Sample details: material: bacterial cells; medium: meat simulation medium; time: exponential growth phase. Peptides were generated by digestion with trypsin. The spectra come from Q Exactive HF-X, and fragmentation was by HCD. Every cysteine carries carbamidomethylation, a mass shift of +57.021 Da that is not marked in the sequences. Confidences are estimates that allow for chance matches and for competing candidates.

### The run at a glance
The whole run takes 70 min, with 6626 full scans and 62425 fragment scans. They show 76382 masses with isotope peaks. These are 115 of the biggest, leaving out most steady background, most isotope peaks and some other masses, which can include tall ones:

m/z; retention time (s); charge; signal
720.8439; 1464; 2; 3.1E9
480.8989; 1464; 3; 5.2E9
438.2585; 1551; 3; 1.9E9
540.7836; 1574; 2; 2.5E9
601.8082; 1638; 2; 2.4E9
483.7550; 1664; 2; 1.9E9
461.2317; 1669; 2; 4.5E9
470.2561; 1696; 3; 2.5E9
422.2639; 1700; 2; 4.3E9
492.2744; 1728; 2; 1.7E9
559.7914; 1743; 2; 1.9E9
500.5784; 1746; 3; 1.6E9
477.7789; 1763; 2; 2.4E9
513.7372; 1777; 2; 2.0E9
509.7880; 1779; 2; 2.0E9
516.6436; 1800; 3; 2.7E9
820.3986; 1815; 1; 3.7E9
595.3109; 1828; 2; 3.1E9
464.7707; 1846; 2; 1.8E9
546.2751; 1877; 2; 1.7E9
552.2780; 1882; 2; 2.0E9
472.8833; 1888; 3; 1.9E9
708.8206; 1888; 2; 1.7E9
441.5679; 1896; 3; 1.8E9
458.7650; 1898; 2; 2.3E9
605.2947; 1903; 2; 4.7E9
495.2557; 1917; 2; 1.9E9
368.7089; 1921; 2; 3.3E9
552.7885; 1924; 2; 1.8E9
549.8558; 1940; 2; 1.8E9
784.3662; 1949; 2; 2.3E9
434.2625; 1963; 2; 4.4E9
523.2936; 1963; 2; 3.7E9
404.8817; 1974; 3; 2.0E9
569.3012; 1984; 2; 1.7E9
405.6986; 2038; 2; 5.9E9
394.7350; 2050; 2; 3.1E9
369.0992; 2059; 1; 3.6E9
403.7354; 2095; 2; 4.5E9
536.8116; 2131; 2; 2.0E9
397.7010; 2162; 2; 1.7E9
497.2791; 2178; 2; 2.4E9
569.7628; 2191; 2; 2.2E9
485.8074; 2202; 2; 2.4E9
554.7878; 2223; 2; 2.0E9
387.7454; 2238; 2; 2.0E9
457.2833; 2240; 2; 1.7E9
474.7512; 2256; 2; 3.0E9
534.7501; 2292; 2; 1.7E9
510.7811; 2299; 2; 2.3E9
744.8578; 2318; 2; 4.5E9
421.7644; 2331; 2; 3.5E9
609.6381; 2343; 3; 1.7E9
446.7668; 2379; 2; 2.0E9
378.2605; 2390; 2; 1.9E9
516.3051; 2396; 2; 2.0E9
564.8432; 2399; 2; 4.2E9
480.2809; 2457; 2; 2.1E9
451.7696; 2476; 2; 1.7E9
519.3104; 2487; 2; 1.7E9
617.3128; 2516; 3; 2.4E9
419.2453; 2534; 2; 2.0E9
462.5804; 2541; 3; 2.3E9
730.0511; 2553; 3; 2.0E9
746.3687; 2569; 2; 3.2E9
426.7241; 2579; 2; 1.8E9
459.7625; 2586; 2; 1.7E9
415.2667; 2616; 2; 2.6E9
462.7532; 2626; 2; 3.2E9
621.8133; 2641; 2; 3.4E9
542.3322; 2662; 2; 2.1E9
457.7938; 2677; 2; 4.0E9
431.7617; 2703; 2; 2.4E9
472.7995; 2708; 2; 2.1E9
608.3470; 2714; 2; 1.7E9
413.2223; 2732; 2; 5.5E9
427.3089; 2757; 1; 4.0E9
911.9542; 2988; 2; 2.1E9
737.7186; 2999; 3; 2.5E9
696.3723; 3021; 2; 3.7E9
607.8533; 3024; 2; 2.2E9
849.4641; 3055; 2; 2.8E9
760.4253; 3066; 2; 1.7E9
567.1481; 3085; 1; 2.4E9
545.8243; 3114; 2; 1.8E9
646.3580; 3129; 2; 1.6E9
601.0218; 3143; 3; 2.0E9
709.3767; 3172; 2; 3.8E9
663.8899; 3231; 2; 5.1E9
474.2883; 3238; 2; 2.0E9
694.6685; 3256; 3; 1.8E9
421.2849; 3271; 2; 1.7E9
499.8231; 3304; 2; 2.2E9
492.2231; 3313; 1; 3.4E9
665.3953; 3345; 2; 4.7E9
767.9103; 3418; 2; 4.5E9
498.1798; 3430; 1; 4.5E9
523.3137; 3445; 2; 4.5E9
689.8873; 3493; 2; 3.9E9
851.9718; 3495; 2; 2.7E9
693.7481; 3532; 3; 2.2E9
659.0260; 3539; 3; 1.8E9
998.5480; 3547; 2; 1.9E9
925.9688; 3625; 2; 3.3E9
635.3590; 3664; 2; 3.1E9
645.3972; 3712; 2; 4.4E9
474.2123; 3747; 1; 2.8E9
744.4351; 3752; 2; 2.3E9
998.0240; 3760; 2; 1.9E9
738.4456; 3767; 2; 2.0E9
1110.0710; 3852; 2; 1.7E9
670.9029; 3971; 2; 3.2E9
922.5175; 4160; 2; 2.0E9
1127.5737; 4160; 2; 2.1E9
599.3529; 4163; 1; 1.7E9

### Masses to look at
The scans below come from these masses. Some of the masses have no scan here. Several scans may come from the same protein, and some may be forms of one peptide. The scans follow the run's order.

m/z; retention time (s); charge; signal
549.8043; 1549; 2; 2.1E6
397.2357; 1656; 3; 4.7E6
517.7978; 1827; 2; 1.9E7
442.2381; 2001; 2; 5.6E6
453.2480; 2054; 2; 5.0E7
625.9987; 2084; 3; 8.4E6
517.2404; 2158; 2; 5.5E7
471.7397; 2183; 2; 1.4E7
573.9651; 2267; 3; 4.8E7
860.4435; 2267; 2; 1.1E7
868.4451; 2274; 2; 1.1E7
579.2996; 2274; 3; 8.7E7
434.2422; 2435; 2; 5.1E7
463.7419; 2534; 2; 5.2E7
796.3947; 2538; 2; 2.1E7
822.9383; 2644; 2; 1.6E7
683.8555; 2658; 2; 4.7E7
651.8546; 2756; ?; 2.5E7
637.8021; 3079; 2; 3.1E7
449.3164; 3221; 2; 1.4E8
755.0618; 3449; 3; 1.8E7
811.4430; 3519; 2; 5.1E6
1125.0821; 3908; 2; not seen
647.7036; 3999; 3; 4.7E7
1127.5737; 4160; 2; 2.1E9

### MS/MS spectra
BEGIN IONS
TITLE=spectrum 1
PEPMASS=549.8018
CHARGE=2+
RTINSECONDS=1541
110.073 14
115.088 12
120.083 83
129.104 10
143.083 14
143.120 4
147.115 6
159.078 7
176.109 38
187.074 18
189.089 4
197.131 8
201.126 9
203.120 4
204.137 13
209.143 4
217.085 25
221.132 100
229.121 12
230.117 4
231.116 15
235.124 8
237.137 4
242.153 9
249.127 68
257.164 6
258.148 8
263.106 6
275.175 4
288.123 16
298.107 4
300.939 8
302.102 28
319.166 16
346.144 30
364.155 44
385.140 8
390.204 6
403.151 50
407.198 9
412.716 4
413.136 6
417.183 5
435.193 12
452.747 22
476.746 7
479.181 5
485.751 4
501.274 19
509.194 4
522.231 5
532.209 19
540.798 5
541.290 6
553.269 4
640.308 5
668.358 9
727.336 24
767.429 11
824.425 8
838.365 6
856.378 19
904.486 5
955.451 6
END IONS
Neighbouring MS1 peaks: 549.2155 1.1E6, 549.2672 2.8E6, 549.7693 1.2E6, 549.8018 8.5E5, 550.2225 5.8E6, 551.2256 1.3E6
Possible peptides:
* PPHVANAHQK | highly likely, 90%
Source protein: Anaerobic ribonucleoside-triphosphate reductase (nrdD, A0AAW9K2U6)
Peak assignments:
452.747: y8²⁺
501.274: y9²⁺
110.073: imm. H
767.429: y7
129.104: y1-H2O
668.358: y6
258.148: y2-NH3
824.425: b8
476.746: b9²⁺
147.115: y1
541.290: precursor-NH3²⁺
257.164: y2-H2O
540.798: precursor-H2O²⁺
904.486: y8
412.716: b8²⁺
275.175: y2

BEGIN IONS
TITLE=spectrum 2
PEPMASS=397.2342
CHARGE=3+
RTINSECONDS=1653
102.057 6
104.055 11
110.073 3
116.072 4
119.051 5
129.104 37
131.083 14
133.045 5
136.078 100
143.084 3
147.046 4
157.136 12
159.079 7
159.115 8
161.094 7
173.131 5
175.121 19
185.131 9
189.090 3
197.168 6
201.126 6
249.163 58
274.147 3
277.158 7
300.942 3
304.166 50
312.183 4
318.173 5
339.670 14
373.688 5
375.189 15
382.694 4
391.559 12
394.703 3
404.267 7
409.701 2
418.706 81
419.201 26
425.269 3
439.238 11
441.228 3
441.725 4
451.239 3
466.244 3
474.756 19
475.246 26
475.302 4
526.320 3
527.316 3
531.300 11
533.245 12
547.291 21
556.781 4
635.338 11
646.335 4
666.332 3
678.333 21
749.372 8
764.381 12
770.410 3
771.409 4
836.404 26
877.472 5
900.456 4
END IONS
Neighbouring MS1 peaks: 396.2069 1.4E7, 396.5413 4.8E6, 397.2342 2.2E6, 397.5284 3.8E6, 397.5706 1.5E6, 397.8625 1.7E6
Possible peptides:
* KLALECATKR | almost certain, 99%
Source protein: Anaerobic ribonucleoside-triphosphate reductase (nrdD, A0AAW9K2U6)
Peak assignments:
175.121: y1
474.756: y8²⁺
764.381: y6
391.559: precursor-NH3³⁺
635.338: y5
439.238: y7²⁺
531.300: y9²⁺
404.267: y3
102.057: imm. E
318.173: y5²⁺
877.472: y7
133.045: imm. C(cam)
373.688: y6-H2O²⁺
382.694: y6²⁺
475.302: y4
466.244: y8-NH3²⁺

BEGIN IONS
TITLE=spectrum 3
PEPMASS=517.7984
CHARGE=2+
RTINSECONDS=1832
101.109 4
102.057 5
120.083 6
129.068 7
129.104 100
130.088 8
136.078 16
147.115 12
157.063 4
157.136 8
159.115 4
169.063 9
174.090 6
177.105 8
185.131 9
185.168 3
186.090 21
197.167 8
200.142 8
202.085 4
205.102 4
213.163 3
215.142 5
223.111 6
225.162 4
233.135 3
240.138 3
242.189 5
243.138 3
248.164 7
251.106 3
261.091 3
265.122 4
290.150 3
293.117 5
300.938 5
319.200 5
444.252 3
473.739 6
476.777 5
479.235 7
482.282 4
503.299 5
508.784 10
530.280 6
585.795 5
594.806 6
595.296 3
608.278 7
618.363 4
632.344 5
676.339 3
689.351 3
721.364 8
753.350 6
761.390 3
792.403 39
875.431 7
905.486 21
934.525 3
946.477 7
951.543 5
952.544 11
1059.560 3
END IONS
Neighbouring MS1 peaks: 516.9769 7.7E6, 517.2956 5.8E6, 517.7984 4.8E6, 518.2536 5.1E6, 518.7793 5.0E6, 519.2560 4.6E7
Possible peptides:
* KLALECATK isolated at M+1 | almost certain, 99%
Source protein: Anaerobic ribonucleoside-triphosphate reductase (nrdD, A0AAW9K2U6)
Peak assignments:
129.104: y1-H2O
792.403: y7
905.486: y8
147.115: y1
508.784: precursor-NH3²⁺
130.088: y1-NH3
721.364: y6
608.278: y5
479.235: y4
248.164: y2
242.189: b2
102.057: imm. E
319.200: y3
101.109: a1
225.162: b2-NH3

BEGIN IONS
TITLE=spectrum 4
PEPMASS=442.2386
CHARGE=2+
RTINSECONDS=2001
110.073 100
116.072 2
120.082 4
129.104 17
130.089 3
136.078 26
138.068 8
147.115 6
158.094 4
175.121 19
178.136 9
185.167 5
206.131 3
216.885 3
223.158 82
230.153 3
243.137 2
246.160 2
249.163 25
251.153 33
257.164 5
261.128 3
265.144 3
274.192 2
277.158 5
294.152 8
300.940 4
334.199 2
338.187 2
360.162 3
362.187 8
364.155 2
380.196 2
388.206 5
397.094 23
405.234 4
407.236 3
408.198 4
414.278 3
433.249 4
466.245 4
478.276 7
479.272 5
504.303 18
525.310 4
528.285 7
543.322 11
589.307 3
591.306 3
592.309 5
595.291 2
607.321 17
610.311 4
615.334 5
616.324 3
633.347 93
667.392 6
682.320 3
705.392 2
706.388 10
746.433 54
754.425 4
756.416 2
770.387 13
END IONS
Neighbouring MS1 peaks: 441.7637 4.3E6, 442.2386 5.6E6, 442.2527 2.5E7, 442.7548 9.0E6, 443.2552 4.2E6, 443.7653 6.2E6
Possible peptides:
* IYEALM(+15.99)K | almost certain, 99%
Source protein: Anaerobic ribonucleoside-triphosphate reductase (nrdD, A0AAW9K2U6)
Peak assignments:
136.078: imm. Y
249.163: a2
129.104: y1-H2O
607.321: y5
770.387: y6
543.322: y5-CH4SO
706.388: y6-CH4SO
294.152: y2
478.276: y4
147.115: y1
277.158: b2
589.307: y5-H2O
130.089: y1-NH3
414.278: y4-CH4SO
407.236: y3
230.153: y2-CH4SO
Probably mixed in: HIEVMVR [z=2] - y1 175.121, b2 251.153, y2 274.192, b3 380.196, y3 405.234, y4 504.303, b5 610.311, y5 633.347, y6 746.433

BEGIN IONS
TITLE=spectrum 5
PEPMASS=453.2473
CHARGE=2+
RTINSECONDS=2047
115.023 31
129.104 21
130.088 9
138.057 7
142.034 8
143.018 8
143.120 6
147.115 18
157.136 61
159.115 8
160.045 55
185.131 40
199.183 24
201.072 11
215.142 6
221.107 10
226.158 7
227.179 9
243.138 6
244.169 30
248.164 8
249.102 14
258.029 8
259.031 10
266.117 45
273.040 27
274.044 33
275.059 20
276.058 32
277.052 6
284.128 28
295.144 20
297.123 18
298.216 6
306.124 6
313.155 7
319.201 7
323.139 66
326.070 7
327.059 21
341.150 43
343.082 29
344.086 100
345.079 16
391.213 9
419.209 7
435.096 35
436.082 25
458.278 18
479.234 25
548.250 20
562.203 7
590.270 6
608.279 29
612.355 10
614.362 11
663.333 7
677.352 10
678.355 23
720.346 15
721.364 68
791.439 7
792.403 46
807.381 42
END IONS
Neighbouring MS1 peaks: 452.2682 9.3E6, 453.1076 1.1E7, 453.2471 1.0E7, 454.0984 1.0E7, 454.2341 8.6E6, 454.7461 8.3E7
Possible peptides:
* LALECATK | about even, 50%
* IALECATK | about even, 50%
Leucine and isoleucine cannot be told apart here.
Source protein: Anaerobic ribonucleoside-triphosphate reductase (nrdD, A0AAW9K2U6)
Peak assignments (top candidate):
721.364: y6
157.136: a2
792.403: y7
185.131: b2
608.279: y5
479.234: y4
129.104: y1-H2O
147.115: y1
130.088: y1-NH3
248.164: y2
319.201: y3
298.216: b3
590.270: y5-H2O

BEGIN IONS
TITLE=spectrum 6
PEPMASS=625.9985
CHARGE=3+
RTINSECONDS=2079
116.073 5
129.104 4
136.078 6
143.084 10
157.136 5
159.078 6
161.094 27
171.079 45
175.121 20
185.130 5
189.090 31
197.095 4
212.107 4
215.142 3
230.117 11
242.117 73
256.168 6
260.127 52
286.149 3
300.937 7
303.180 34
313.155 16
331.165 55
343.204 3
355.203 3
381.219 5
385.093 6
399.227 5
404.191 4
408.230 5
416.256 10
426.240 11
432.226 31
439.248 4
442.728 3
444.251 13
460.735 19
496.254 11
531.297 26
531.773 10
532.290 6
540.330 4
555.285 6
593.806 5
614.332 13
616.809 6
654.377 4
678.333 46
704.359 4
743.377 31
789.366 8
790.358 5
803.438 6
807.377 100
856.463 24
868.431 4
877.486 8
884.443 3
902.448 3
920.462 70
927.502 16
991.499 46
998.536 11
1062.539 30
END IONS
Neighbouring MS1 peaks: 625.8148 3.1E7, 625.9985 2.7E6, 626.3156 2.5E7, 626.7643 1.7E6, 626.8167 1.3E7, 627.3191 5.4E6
Possible peptides:
* RGVNLNETDPNYDLKK | highly likely, 90%
Source protein: Anaerobic ribonucleoside-triphosphate reductase (nrdD, A0AAW9K2U6)
Peak assignments:
678.333: b12-H2O²⁺
877.486: y7
136.078: imm. Y
654.377: b6
439.248: y7²⁺
129.104: y1-H2O
540.330: b5
442.728: b8²⁺
Probably mixed in: TSAALEM(+15.99)VEQR [z=2] - y1 175.121, b2 189.090, b3 260.127, y2 303.180, b4 331.165, y3 432.226, b5 444.251, y4 531.297, y6 807.377, y7 920.462, y8 991.499, y9 1062.539

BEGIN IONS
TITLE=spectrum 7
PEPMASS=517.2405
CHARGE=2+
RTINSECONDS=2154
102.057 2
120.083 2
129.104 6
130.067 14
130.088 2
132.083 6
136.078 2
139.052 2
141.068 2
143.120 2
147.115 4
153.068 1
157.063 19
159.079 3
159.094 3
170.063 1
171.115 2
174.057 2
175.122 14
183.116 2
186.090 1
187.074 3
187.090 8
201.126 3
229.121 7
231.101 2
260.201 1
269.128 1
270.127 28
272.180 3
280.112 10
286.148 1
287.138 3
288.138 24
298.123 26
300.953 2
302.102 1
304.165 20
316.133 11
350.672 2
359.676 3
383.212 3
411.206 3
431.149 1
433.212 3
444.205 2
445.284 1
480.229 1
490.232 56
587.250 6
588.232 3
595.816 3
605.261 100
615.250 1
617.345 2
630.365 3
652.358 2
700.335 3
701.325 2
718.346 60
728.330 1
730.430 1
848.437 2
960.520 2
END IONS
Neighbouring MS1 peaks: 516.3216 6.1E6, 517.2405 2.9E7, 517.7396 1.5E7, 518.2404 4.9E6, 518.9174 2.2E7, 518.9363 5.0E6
Possible peptides:
* EWIDGEER | almost certain, 99%
Source protein: Anaerobic ribonucleoside-triphosphate reductase (nrdD, A0AAW9K2U6)
Peak assignments:
605.261: y5
718.346: y6
490.232: y4
298.123: b2-H2O
288.138: a2
304.165: y2
175.122: y1
316.133: b2
229.121: int. ID
587.250: y5-H2O
159.094: imm. W
201.126: int. ID-CO
588.232: y5-NH3
187.074: int. GE
359.676: y6²⁺
433.212: y3
700.335: y6-H2O
287.138: y2-NH3
411.206: b3-H2O
159.079: int. GE-CO
102.057: a1
444.205: y7-NH3²⁺
350.672: y6-H2O²⁺
701.325: y6-NH3
302.102: int. DGE
431.149: int. DGEE

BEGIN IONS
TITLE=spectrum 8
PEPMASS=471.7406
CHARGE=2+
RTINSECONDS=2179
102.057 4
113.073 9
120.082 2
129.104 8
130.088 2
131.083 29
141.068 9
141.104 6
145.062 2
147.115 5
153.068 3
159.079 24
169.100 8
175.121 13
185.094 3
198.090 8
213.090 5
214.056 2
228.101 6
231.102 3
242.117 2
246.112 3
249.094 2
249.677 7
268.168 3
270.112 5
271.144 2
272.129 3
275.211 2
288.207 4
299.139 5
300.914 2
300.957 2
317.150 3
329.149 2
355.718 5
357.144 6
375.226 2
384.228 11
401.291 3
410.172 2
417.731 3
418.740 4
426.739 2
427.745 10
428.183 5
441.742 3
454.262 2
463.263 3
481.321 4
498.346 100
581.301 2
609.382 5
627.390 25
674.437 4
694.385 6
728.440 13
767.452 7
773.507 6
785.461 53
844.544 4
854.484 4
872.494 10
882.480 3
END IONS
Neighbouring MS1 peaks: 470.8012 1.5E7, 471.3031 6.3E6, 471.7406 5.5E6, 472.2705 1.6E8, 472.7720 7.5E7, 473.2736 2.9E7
Possible peptides:
* TM(+15.99)LTEGFK | highly likely, 90%
Source protein: Anaerobic ribonucleoside-triphosphate reductase (nrdD, A0AAW9K2U6)
Peak assignments:
694.385: y6
147.115: y1
185.094: b2-CH4SO
581.301: y5
130.088: y1-NH3
249.094: b2
120.082: imm. F

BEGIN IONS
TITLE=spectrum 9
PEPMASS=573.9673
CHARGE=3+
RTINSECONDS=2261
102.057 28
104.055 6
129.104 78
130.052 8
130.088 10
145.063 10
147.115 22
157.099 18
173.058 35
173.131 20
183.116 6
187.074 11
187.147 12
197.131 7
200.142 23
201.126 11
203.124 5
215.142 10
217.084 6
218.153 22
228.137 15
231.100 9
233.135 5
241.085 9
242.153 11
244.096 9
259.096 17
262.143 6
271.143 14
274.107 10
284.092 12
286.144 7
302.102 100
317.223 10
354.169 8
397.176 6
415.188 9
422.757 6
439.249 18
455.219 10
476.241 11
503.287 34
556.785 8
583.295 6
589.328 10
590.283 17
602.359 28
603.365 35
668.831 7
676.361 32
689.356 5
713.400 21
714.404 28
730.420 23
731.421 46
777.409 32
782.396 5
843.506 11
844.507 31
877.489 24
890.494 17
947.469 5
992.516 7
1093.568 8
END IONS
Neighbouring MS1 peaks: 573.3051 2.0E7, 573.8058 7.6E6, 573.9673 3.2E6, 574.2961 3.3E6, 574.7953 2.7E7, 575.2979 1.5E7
Possible peptides:
* GVNLNETDPNYDLKK | almost certain, 99%
Source protein: Anaerobic ribonucleoside-triphosphate reductase (nrdD, A0AAW9K2U6)
Peak assignments:
129.104: a2
102.057: imm. E
877.489: y7
147.115: y1
439.249: y7²⁺
157.099: b2
271.143: b3
130.088: y1-NH3
1093.568: y9
668.831: y11²⁺
992.516: y8
782.396: y13²⁺

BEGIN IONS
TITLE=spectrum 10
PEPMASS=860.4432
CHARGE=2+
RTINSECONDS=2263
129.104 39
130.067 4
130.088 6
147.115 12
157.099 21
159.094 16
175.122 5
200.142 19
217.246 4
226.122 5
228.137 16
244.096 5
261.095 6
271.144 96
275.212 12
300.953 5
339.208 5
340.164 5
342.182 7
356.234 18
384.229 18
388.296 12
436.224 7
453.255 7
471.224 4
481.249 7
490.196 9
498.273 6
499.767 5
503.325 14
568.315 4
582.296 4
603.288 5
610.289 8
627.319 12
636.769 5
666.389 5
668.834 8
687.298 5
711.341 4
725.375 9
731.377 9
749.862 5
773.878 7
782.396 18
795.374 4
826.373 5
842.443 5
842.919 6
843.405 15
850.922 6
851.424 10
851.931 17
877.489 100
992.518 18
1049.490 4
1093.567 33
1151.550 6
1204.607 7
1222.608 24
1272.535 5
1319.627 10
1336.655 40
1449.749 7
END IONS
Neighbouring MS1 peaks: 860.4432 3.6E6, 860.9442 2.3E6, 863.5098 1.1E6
Same neutral mass as scan 9, at another charge and at about the same time. Recurring here: scan 9's b2, b3, y1, y7, y8, y9, y11²⁺ and y13²⁺.
Possible peptides:
* GVNLNETDPNYDLKK | almost certain, 99%
Source protein: Anaerobic ribonucleoside-triphosphate reductase (nrdD, A0AAW9K2U6)
Peak assignments:
877.489: y7
271.144: b3
1336.655: y11
129.104: a2
1093.567: y9
1222.608: y10
157.099: b2
200.142: int. NL-CO
992.518: y8
356.234: a4
782.396: y13²⁺
384.229: b4
851.931: precursor-NH3²⁺
228.137: int. NL
503.325: y4
388.296: y3
275.212: y2
627.319: b6
147.115: y1
1319.627: y11-NH3
490.196: int. DPNY
725.375: y12²⁺
731.377: int. PNYDLK
610.289: b6-NH3
668.834: y11²⁺
773.878: y13-NH3²⁺
481.249: b5-NH3
1449.749: y12
342.182: int. NLN
1204.607: y10-H2O
498.273: b5
130.088: y1-NH3
244.096: int. NE
603.288: int. PNYDL
826.373: b8-NH3
666.389: y5
471.224: int. NLNE
711.341: b7-NH3

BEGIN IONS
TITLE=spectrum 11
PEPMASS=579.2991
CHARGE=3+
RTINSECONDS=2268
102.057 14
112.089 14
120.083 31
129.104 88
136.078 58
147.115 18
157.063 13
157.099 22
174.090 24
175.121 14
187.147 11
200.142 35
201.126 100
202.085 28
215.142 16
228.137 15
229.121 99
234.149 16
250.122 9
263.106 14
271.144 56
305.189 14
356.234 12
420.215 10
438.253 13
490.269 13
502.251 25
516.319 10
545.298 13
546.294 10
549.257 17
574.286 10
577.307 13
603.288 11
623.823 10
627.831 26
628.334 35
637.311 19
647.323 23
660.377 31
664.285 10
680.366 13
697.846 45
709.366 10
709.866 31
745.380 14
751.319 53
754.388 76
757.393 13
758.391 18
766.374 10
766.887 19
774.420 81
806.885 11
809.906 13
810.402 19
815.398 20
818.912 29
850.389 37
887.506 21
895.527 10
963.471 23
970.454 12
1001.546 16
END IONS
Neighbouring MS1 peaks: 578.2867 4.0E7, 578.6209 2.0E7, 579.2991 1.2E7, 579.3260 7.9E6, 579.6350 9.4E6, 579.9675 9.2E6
Possible peptides:
* VELTSDKLVSDEDASK | almost certain, 99%
Source protein: Anaerobic ribonucleoside-triphosphate reductase (nrdD, A0AAW9K2U6)
Peak assignments:
201.126: a2
229.121: b2
129.104: y1-H2O
754.388: y14²⁺
751.319: y7
697.846: y13²⁺
850.389: y8
818.912: y15²⁺
963.471: y9
647.323: y12²⁺
810.402: y15-NH3²⁺
147.115: y1
549.257: y5
234.149: y2
745.380: y14-H2O²⁺
305.189: y3
102.057: imm. E
809.906: y15-H2O²⁺
420.215: y4
664.285: y6
546.294: y10²⁺
Probably mixed in: GVNINGLNGTAK [z=2] - b2 157.099, b3 271.144, y5 490.269, y7 660.377, y8 774.420, y9 887.506, y10 1001.546

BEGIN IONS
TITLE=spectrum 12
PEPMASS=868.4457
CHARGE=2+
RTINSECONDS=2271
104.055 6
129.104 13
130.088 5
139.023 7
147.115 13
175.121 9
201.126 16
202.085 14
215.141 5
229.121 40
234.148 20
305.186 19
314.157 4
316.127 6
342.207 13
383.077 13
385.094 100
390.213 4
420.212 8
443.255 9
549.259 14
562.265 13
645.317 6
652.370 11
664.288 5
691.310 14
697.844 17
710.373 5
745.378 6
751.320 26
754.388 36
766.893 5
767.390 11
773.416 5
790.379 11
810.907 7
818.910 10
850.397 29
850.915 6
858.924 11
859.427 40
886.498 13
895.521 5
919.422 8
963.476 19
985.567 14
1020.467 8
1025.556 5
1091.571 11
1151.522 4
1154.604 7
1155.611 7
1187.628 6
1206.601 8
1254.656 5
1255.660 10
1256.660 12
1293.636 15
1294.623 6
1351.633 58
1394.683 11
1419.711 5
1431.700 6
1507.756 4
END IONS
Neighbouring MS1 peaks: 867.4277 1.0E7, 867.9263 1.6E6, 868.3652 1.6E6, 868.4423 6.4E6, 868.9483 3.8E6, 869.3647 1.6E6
Same neutral mass as scan 11, in a different charge state and at about the same time. The peaks in common include that scan's y5, y6, y7, y8, y9, y13²⁺, y14²⁺ and y15²⁺.
Possible peptides:
* VELTSDKLVSDEDASK | almost certain, 99%
Source protein: Anaerobic ribonucleoside-triphosphate reductase (nrdD, A0AAW9K2U6)
Peak assignments:
229.121: b2
754.388: y14²⁺
850.397: y8
751.320: y7
234.148: y2
305.186: y3
963.476: y9
697.844: y13²⁺
201.126: a2
1293.636: y12
985.567: b9
549.259: y5
147.115: y1
342.207: b3
886.498: b8
129.104: y1-H2O
1091.571: y10
1394.683: y13
818.910: y15²⁺
443.255: b4
420.212: y4
1206.601: y11
1431.700: b13
1187.628: b11
645.317: b6
745.378: y14-H2O²⁺
664.288: y6
773.416: b7
130.088: y1-NH3
215.141: int. LT
1507.756: y14

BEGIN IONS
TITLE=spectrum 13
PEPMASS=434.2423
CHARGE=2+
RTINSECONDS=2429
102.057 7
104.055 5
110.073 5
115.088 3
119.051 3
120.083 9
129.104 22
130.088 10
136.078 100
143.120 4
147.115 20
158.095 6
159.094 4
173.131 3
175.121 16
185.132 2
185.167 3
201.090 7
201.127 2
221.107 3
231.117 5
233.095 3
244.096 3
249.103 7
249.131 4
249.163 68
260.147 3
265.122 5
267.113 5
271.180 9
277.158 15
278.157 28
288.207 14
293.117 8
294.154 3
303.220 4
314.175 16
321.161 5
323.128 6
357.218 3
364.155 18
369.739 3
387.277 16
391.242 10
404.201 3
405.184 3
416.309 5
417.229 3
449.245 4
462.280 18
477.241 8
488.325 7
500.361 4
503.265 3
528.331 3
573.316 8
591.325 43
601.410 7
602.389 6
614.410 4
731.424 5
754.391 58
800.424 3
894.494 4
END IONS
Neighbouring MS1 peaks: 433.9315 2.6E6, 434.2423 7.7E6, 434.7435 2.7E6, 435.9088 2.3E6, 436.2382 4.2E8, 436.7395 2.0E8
Relative to scan 4, this peptide measures about 15.99 Da lighter. Recurring here: scan 4's b2 and y1. Shifted by that mass: scan 4's y2 to 278.157, y3 to 391.242, y4 to 462.280, y5 to 591.325, y6 to 754.391.
Possible peptides:
* IYEALMK | almost certain, 99%
Source protein: Anaerobic ribonucleoside-triphosphate reductase (nrdD, A0AAW9K2U6)
Peak assignments:
136.078: imm. Y
249.163: a2
754.391: y6
591.325: y5
278.157: y2
129.104: y1-H2O
147.115: y1
364.155: int. YEA
462.280: y4
314.175: int. EAL
277.158: b2
391.242: y3
130.088: y1-NH3
573.316: y5-H2O
293.117: int. YE
477.241: b4
102.057: imm. E
201.090: int. EA
104.055: imm. M
265.122: int. YE-CO
449.245: a4
260.147: y2-H2O
185.132: int. AL
Probably mixed in: KLVESENIVLR [z=3] - y1 175.121, y2 288.207, y3 387.277, y4 500.361, y5 614.410, b7 800.424

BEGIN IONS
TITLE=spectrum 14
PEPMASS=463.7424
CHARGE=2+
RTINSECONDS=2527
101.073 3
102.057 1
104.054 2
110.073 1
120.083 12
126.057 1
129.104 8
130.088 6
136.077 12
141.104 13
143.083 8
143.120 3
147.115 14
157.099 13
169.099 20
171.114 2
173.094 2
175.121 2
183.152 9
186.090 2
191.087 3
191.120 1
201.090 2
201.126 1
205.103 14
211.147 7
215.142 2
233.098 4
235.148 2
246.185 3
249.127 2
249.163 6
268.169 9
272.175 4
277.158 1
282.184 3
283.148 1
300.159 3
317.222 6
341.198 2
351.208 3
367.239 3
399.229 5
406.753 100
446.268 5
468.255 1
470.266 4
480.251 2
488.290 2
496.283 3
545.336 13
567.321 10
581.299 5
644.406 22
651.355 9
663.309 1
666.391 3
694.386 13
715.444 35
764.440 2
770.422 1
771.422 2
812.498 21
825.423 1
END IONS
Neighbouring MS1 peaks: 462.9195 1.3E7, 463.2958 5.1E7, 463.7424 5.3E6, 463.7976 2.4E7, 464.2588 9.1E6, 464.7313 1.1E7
Relative to scan 8, this peptide measures about 16.00 Da lighter. The peaks in common include that scan's y1, y5 and y6. Moved by the same mass: that scan's b2 to 233.098.
Possible peptides:
* TMLTEGFK | almost certain, 99%
Source protein: Anaerobic ribonucleoside-triphosphate reductase (nrdD, A0AAW9K2U6)
Peak assignments:
147.115: y1
205.103: a2
694.386: y6
120.083: imm. F
129.104: y1-H2O
130.088: y1-NH3
581.299: y5
233.098: b2
351.208: y3
104.054: imm. M
480.251: y4
277.158: y2-NH3
825.423: y7
102.057: imm. E
Probably mixed in: IPAVVEAVK [z=2] - b2 211.147, y2 246.185, b3 282.184, y3 317.222, y4 446.268, y5 545.336, y6 644.406, y7 715.444, y8 812.498

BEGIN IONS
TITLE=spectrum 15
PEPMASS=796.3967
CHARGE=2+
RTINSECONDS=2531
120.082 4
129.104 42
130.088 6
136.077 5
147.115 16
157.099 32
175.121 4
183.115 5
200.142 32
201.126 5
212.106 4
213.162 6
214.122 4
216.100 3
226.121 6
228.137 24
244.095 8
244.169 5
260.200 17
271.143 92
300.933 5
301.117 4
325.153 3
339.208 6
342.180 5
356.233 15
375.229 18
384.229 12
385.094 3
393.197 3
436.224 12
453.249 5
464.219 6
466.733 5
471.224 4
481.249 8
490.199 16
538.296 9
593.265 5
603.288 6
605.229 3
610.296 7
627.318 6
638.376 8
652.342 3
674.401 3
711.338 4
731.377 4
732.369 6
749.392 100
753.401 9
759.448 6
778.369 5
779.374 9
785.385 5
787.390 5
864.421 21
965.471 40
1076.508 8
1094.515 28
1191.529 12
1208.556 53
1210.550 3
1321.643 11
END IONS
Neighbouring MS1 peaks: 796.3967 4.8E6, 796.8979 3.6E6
Relative to scan 10, this peptide measures about 128.09 Da lighter. Shared peaks include that scan's b2, b3, b4, b6 and y1. Moved by the same mass: that scan's y3 to 260.200 (y2 here), y4 to 375.229 (y3 here), y5 to 538.296 (y4 here), y7 to 749.392 (y6 here), y8 to 864.421 (y7 here).
Possible peptides:
* GVNLNETDPNYDLK | almost certain, 99%
Source protein: Anaerobic ribonucleoside-triphosphate reductase (nrdD, A0AAW9K2U6)
Peak assignments:
749.392: y6
271.143: b3
1208.556: y10
129.104: a2
965.471: y8
200.142: int. NL-CO
157.099: b2
1094.515: y9
228.137: int. NL
864.421: y7
375.229: y3
260.200: y2
490.199: int. DPNY
147.115: y1
356.233: a4
1191.529: y10-NH3
384.229: b4
1321.643: y11
538.296: y4
244.095: int. NE
481.249: b5-NH3
1076.508: y9-H2O
610.296: b6-NH3
603.288: int. PNYDL
627.318: b6
130.088: y1-NH3
732.369: y6-NH3
342.180: int. NLN
787.390: precursor-H2O²⁺
136.077: imm. Y
731.377: y6-H2O
711.338: b7-NH3
471.224: int. NLNE
212.106: int. PN
214.122: int. VN
652.342: y5
216.100: int. NE-CO

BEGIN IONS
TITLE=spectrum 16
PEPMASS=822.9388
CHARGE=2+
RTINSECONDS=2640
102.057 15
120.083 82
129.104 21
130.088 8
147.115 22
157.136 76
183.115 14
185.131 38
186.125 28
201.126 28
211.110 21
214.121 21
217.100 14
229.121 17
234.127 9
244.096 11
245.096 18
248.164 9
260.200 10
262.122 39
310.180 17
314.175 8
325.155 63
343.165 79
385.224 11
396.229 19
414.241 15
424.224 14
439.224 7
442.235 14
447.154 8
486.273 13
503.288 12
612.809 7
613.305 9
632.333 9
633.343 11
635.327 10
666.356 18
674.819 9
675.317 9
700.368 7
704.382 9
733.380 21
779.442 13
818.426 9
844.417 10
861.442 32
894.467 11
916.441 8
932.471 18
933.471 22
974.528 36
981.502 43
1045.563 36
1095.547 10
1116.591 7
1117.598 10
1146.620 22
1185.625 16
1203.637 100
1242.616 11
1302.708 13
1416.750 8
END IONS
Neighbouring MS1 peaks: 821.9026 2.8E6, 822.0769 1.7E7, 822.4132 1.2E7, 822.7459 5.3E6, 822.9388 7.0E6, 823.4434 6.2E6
Possible peptides:
* EVNVGTAIQTENEIK | almost certain, 99%
Source protein: Anaerobic ribonucleoside-triphosphate reductase (nrdD, A0AAW9K2U6)
Peak assignments:
1203.637: y11
343.165: b3
157.136: int. AI-CO
325.155: b3-H2O
185.131: int. AI
1045.563: y9
974.528: y8
861.442: y7
201.126: a2
186.125: int. VN-CO
1146.620: y10
147.115: y1
129.104: y1-H2O
214.121: int. VN
733.380: y6
211.110: b2-H2O
229.121: b2
1185.625: y11-H2O
102.057: a1
414.241: a4
424.224: b4-H2O
442.235: b4
1302.708: y12
503.288: y4
244.096: int. EN
844.417: y7-NH3
260.200: y2
632.333: y5
130.088: y1-NH3
1416.750: y13
700.368: y13-NH3²⁺

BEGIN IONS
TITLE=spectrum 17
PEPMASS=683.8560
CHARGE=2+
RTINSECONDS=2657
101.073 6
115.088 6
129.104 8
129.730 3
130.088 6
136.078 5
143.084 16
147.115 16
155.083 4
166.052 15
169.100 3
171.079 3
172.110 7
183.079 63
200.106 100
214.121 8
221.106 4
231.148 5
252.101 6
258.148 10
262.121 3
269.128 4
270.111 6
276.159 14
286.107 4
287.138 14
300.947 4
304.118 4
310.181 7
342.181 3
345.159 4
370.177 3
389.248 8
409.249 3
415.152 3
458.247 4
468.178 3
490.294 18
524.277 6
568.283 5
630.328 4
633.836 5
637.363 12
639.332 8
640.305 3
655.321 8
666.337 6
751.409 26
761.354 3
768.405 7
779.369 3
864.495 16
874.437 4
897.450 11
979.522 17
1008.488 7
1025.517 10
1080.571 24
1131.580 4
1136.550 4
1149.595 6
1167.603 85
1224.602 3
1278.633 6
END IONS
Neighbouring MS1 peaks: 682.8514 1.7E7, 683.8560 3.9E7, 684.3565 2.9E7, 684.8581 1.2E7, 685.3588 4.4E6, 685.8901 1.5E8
Possible peptides:
* AQSTDINFTIEK | almost certain, 99%
Source protein: Anaerobic ribonucleoside-triphosphate reductase (nrdD, A0AAW9K2U6)
Peak assignments:
200.106: b2
1167.603: y10
183.079: b2-NH3
751.409: y6
1080.571: y9
490.294: y4
979.522: y8
864.495: y7
147.115: y1
276.159: y2
287.138: b3
637.363: y5
258.148: y2-H2O
389.248: y3
639.332: y11-H2O²⁺
129.104: y1-H2O
172.110: a2
130.088: y1-NH3
1149.595: y10-H2O
270.111: b3-NH3
101.073: imm. Q
1278.633: y11-NH3
269.128: b3-H2O
304.118: int. STD
286.107: int. STD-H2O
370.177: b4-H2O
262.121: int. NF
Probably mixed in: AAAQQELMDVYK [z=2] - b2 143.084, b3 214.121, y2 310.181, b4 342.181, y3 409.249, y4 524.277, y5 655.321, y6 768.405, y7 897.450, y8 1025.517, y10 1224.602

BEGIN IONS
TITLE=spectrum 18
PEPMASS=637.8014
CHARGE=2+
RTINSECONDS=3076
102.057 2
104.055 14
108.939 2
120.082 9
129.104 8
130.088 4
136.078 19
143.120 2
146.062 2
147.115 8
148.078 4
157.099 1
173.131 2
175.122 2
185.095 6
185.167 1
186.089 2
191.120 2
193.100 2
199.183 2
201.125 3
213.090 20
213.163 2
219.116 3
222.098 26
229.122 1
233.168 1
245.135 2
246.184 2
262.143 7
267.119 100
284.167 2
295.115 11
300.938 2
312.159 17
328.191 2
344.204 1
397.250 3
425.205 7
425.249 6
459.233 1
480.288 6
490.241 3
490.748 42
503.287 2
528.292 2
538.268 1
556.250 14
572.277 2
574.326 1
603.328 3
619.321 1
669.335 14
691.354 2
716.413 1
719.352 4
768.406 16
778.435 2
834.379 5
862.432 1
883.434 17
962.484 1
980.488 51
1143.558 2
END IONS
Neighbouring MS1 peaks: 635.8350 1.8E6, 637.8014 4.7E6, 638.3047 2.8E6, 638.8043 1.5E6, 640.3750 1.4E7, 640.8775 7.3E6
Possible peptides:
* MYPDVLMYDK | almost certain, 99%
Source protein: Anaerobic ribonucleoside-triphosphate reductase (nrdD, A0AAW9K2U6)
Peak assignments:
267.119: a2
980.488: y8
490.748: y8²⁺
213.090: int. PD
136.078: imm. Y
312.159: int. PDV
883.434: y7
768.406: y6
556.250: y4
104.055: imm. M
669.335: y5
295.115: b2
147.115: y1
129.104: y1-H2O
425.205: y3
262.143: y2
185.095: int. PD-CO
719.352: b6
130.088: y1-NH3
691.354: a6
1143.558: y9
328.191: int. DVL
245.135: int. LM
572.277: y9²⁺
213.163: int. VL
962.484: y8-H2O
459.233: int. DVLM
185.167: int. VL-CO
344.204: int. VLM

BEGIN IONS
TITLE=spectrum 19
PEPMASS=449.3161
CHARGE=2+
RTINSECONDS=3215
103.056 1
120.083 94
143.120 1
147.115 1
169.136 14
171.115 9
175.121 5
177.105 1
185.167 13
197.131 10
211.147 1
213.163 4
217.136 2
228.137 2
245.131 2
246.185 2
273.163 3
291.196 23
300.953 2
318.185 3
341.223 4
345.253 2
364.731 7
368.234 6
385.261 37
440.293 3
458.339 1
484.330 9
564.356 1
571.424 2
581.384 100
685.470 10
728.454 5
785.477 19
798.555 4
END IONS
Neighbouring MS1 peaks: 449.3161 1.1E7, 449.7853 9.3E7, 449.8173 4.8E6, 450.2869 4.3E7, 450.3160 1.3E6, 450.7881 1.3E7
Possible peptides:
* VLNLLVVK | highly likely, 90%
Source protein: Anaerobic ribonucleoside-triphosphate reductase (nrdD, A0AAW9K2U6)
Peak assignments:
185.167: a2
685.470: y6
798.555: y7
213.163: b2
440.293: b4
246.185: y2
345.253: y3
571.424: y5
458.339: y4
147.115: y1
Probably mixed in: LGFPVPIR [z=2] - b2 171.115, y1 175.121, b3 318.185, y3 385.261, y4 484.330, y5 581.384, y6 728.454, y7 785.477

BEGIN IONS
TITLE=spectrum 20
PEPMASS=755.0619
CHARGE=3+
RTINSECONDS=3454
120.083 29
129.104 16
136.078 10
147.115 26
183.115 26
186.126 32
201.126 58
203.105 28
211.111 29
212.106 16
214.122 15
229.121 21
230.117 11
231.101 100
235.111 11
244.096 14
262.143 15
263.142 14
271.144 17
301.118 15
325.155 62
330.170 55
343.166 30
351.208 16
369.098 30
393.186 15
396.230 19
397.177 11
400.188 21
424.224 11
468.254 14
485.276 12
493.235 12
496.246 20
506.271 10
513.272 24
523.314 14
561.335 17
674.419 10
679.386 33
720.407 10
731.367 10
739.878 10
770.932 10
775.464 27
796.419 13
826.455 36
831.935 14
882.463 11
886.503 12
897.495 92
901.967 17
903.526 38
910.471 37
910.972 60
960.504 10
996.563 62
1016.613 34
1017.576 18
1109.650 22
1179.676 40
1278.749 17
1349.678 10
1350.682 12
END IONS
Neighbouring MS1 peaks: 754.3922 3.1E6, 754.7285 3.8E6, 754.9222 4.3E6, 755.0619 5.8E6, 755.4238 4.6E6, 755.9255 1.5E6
Possible peptides:
* EVNVGTAIQTENEIKEIMDK isolated at M+2 | less likely, 35%
* EVNVGTAIQTEN(+0.98)EIKEIMDK isolated at M+1 | less likely, 30%
* EVNVGTAIQ(+0.98)TENEIKEIMDK isolated at M+1 | less likely, 25%
The extra dalton could be deamidation or an isotope peak.
Source protein: Anaerobic ribonucleoside-triphosphate reductase (nrdD, A0AAW9K2U6)
Peak assignments (top candidate):
325.155: b3-H2O
910.972: y16²⁺ M+1
201.126: a2
910.471: y16²⁺
343.166: b3
211.111: b2-H2O
147.115: y1
229.121: b2
271.144: int. NVG
129.104: y1-H2O
212.106: int. GTA-H2O
262.143: y2
393.186: y3
1350.682: y11 M+1
485.276: int. NEIK
230.117: int. GTA
424.224: b4-H2O
506.271: y4
1349.678: y11

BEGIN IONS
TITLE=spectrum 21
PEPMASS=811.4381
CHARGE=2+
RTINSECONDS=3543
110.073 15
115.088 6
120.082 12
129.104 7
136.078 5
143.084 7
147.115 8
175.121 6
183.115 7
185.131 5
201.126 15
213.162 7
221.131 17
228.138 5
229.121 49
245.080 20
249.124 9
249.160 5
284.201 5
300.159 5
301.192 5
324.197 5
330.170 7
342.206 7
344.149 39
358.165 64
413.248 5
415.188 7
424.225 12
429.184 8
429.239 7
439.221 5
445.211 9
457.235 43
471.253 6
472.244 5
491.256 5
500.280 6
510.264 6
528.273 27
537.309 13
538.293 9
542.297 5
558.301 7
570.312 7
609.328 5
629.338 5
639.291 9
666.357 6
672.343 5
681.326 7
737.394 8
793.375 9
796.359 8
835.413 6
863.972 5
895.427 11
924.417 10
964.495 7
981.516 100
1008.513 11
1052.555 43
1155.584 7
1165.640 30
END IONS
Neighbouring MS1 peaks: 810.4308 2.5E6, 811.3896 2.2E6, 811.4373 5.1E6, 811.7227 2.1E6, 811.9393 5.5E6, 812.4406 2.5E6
Possible peptides:
* IDEVLAPFAELNYK | almost certain, 99%
Source protein: Anaerobic ribonucleoside-triphosphate reductase (nrdD, A0AAW9K2U6)
Peak assignments:
981.516: y8
358.165: b3
229.121: b2
1052.555: y9
457.235: b4
344.149: int. DEV
1165.640: y10
245.080: int. DE
201.126: a2
537.309: y4
424.225: y3
120.082: imm. F
445.211: int. PFAE
147.115: y1
737.394: y6
129.104: y1-H2O
342.206: int. EVL
429.239: a4
330.170: a3
213.162: int. VL
558.301: int. PFAEL
964.495: y8-NH3
666.357: y5
185.131: int. LA
672.343: int. PFAELN
136.078: imm. Y
324.197: int. EVL-H2O
413.248: int. EVLA
228.138: int. LN
491.256: y8²⁺
284.201: int. VLA
439.221: b4-H2O
Probably mixed in: AATDLIHCEEHFLVDEFTER [z=3] - b2 143.084, y1 175.121, b5 472.244, y5 681.326, y6 796.359, y7 895.427, y8 1008.513, y9 1155.584

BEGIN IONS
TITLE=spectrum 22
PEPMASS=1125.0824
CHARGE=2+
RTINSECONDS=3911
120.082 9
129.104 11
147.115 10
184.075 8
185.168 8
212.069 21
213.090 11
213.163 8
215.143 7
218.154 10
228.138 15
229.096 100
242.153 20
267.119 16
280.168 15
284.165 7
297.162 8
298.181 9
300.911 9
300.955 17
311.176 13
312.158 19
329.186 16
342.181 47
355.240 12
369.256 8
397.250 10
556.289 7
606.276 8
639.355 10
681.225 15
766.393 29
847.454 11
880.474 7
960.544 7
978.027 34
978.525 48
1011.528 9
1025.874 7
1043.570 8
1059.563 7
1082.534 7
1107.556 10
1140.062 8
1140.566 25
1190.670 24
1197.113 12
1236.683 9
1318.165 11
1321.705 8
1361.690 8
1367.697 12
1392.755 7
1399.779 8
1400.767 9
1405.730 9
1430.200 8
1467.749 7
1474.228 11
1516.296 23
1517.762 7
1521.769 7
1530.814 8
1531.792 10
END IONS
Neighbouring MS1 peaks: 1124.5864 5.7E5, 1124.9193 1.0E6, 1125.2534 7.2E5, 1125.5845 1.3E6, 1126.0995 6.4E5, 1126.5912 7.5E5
Relative to scan 18, the neutral mass is about 974.56 Da heavier. The peaks in common include scan 18's y1. Moved by the same mass, divided by the ion's charge: that scan's y3 to 1399.779 (y12 here), y4 to 1530.814 (y13 here), y8²⁺ to 978.027 (y17²⁺ here), y9²⁺ to 1059.563 (y18²⁺ here).
Possible peptides:
* MYPDVLMYDKLVELTGSFK | highly likely, 90%
Source protein: Anaerobic ribonucleoside-triphosphate reductase (nrdD, A0AAW9K2U6)
Peak assignments:
978.525: y17²⁺ M+1
978.027: y17²⁺
267.119: a2
129.104: y1-H2O
147.115: y1
120.082: imm. F
1530.814: y13
1399.779: y12
606.276: b5
1059.563: y18²⁺

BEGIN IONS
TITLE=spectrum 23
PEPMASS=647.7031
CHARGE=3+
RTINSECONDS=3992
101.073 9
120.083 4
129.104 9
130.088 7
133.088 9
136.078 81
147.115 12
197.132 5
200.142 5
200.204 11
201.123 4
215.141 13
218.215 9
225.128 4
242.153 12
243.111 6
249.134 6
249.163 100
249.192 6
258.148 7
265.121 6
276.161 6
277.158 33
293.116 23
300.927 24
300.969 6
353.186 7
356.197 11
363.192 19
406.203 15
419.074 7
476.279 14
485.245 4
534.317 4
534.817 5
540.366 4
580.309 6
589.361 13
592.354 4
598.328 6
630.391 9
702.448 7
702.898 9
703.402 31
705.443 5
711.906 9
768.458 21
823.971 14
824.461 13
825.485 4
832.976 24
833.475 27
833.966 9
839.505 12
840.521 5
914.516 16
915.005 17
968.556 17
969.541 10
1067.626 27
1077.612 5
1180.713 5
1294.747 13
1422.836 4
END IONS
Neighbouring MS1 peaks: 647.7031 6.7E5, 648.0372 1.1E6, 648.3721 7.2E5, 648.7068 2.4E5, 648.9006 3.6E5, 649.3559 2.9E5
Possible peptides:
* IYEIQNIVEHILLSEK | almost certain, 99%
Source protein: Anaerobic ribonucleoside-triphosphate reductase (nrdD, A0AAW9K2U6)
Peak assignments:
249.163: a2
136.078: imm. Y
277.158: b2
703.402: y12-NH3²⁺
1067.626: y9
833.475: b14²⁺
832.976: y14²⁺
293.116: int. YE
768.458: y13²⁺
363.192: y3
968.556: y8
914.516: y15²⁺
406.203: b3
476.279: y4
823.971: y14-H2O²⁺
1294.747: y11
589.361: y5
824.461: b14-H2O²⁺
147.115: y1
242.153: int. IQ
839.505: y7
356.197: int. IQN
711.906: y12²⁺
101.073: imm. Q
129.104: y1-H2O
702.898: y12-H2O²⁺
130.088: y1-NH3
702.448: y6
258.148: y2-H2O
265.121: int. YE-CO
276.161: y2
243.111: int. QN
534.817: y9²⁺ M+1
1180.713: y10
534.317: y9²⁺
1422.836: y12
485.245: int. EIQN

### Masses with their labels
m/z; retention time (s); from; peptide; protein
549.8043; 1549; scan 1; PPHVANAHQK; nrdD
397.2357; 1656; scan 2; KLALECATKR; nrdD
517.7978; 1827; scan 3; KLALECATK isolated at M+1; nrdD
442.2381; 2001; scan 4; IYEALM(+15.99)K; nrdD
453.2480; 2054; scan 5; LALECATK (I or L uncertain); nrdD
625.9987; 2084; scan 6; RGVNLNETDPNYDLKK; nrdD
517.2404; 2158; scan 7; EWIDGEER; nrdD
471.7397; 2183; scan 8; TM(+15.99)LTEGFK; nrdD
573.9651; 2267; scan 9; GVNLNETDPNYDLKK; nrdD
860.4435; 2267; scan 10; GVNLNETDPNYDLKK; nrdD
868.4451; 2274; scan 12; VELTSDKLVSDEDASK; nrdD
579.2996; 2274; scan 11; VELTSDKLVSDEDASK; nrdD
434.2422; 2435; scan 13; IYEALMK; nrdD
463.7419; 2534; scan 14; TMLTEGFK; nrdD
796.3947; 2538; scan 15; GVNLNETDPNYDLK; nrdD
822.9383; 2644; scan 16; EVNVGTAIQTENEIK; nrdD
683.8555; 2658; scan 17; AQSTDINFTIEK; nrdD
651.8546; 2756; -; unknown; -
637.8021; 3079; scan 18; MYPDVLMYDK; nrdD
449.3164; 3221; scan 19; VLNLLVVK; nrdD
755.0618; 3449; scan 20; EVNVGTAIQTENEIKEIMDK isolated at M+2 (uncertain); nrdD
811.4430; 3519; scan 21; IDEVLAPFAELNYK; nrdD
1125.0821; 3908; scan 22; MYPDVLMYDKLVELTGSFK; nrdD
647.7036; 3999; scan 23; IYEIQNIVEHILLSEK; nrdD
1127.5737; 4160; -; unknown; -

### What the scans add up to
- Scans 1, 2, 3, 4, 5, 6, 7, 8, 9, 10, 11, 12, 13, 14, 15, 16, 17, 18, 19, 20, 21, 22 and 23: 19 peptides of Anaerobic ribonucleoside-triphosphate reductase (nrdD, A0AAW9K2U6). These scans cover residues 2-25, 38-44, 48-67, 82-97, 117-128, 169-178, 204-211, 250-263, 271-278 and 360-403 of its 730 residues.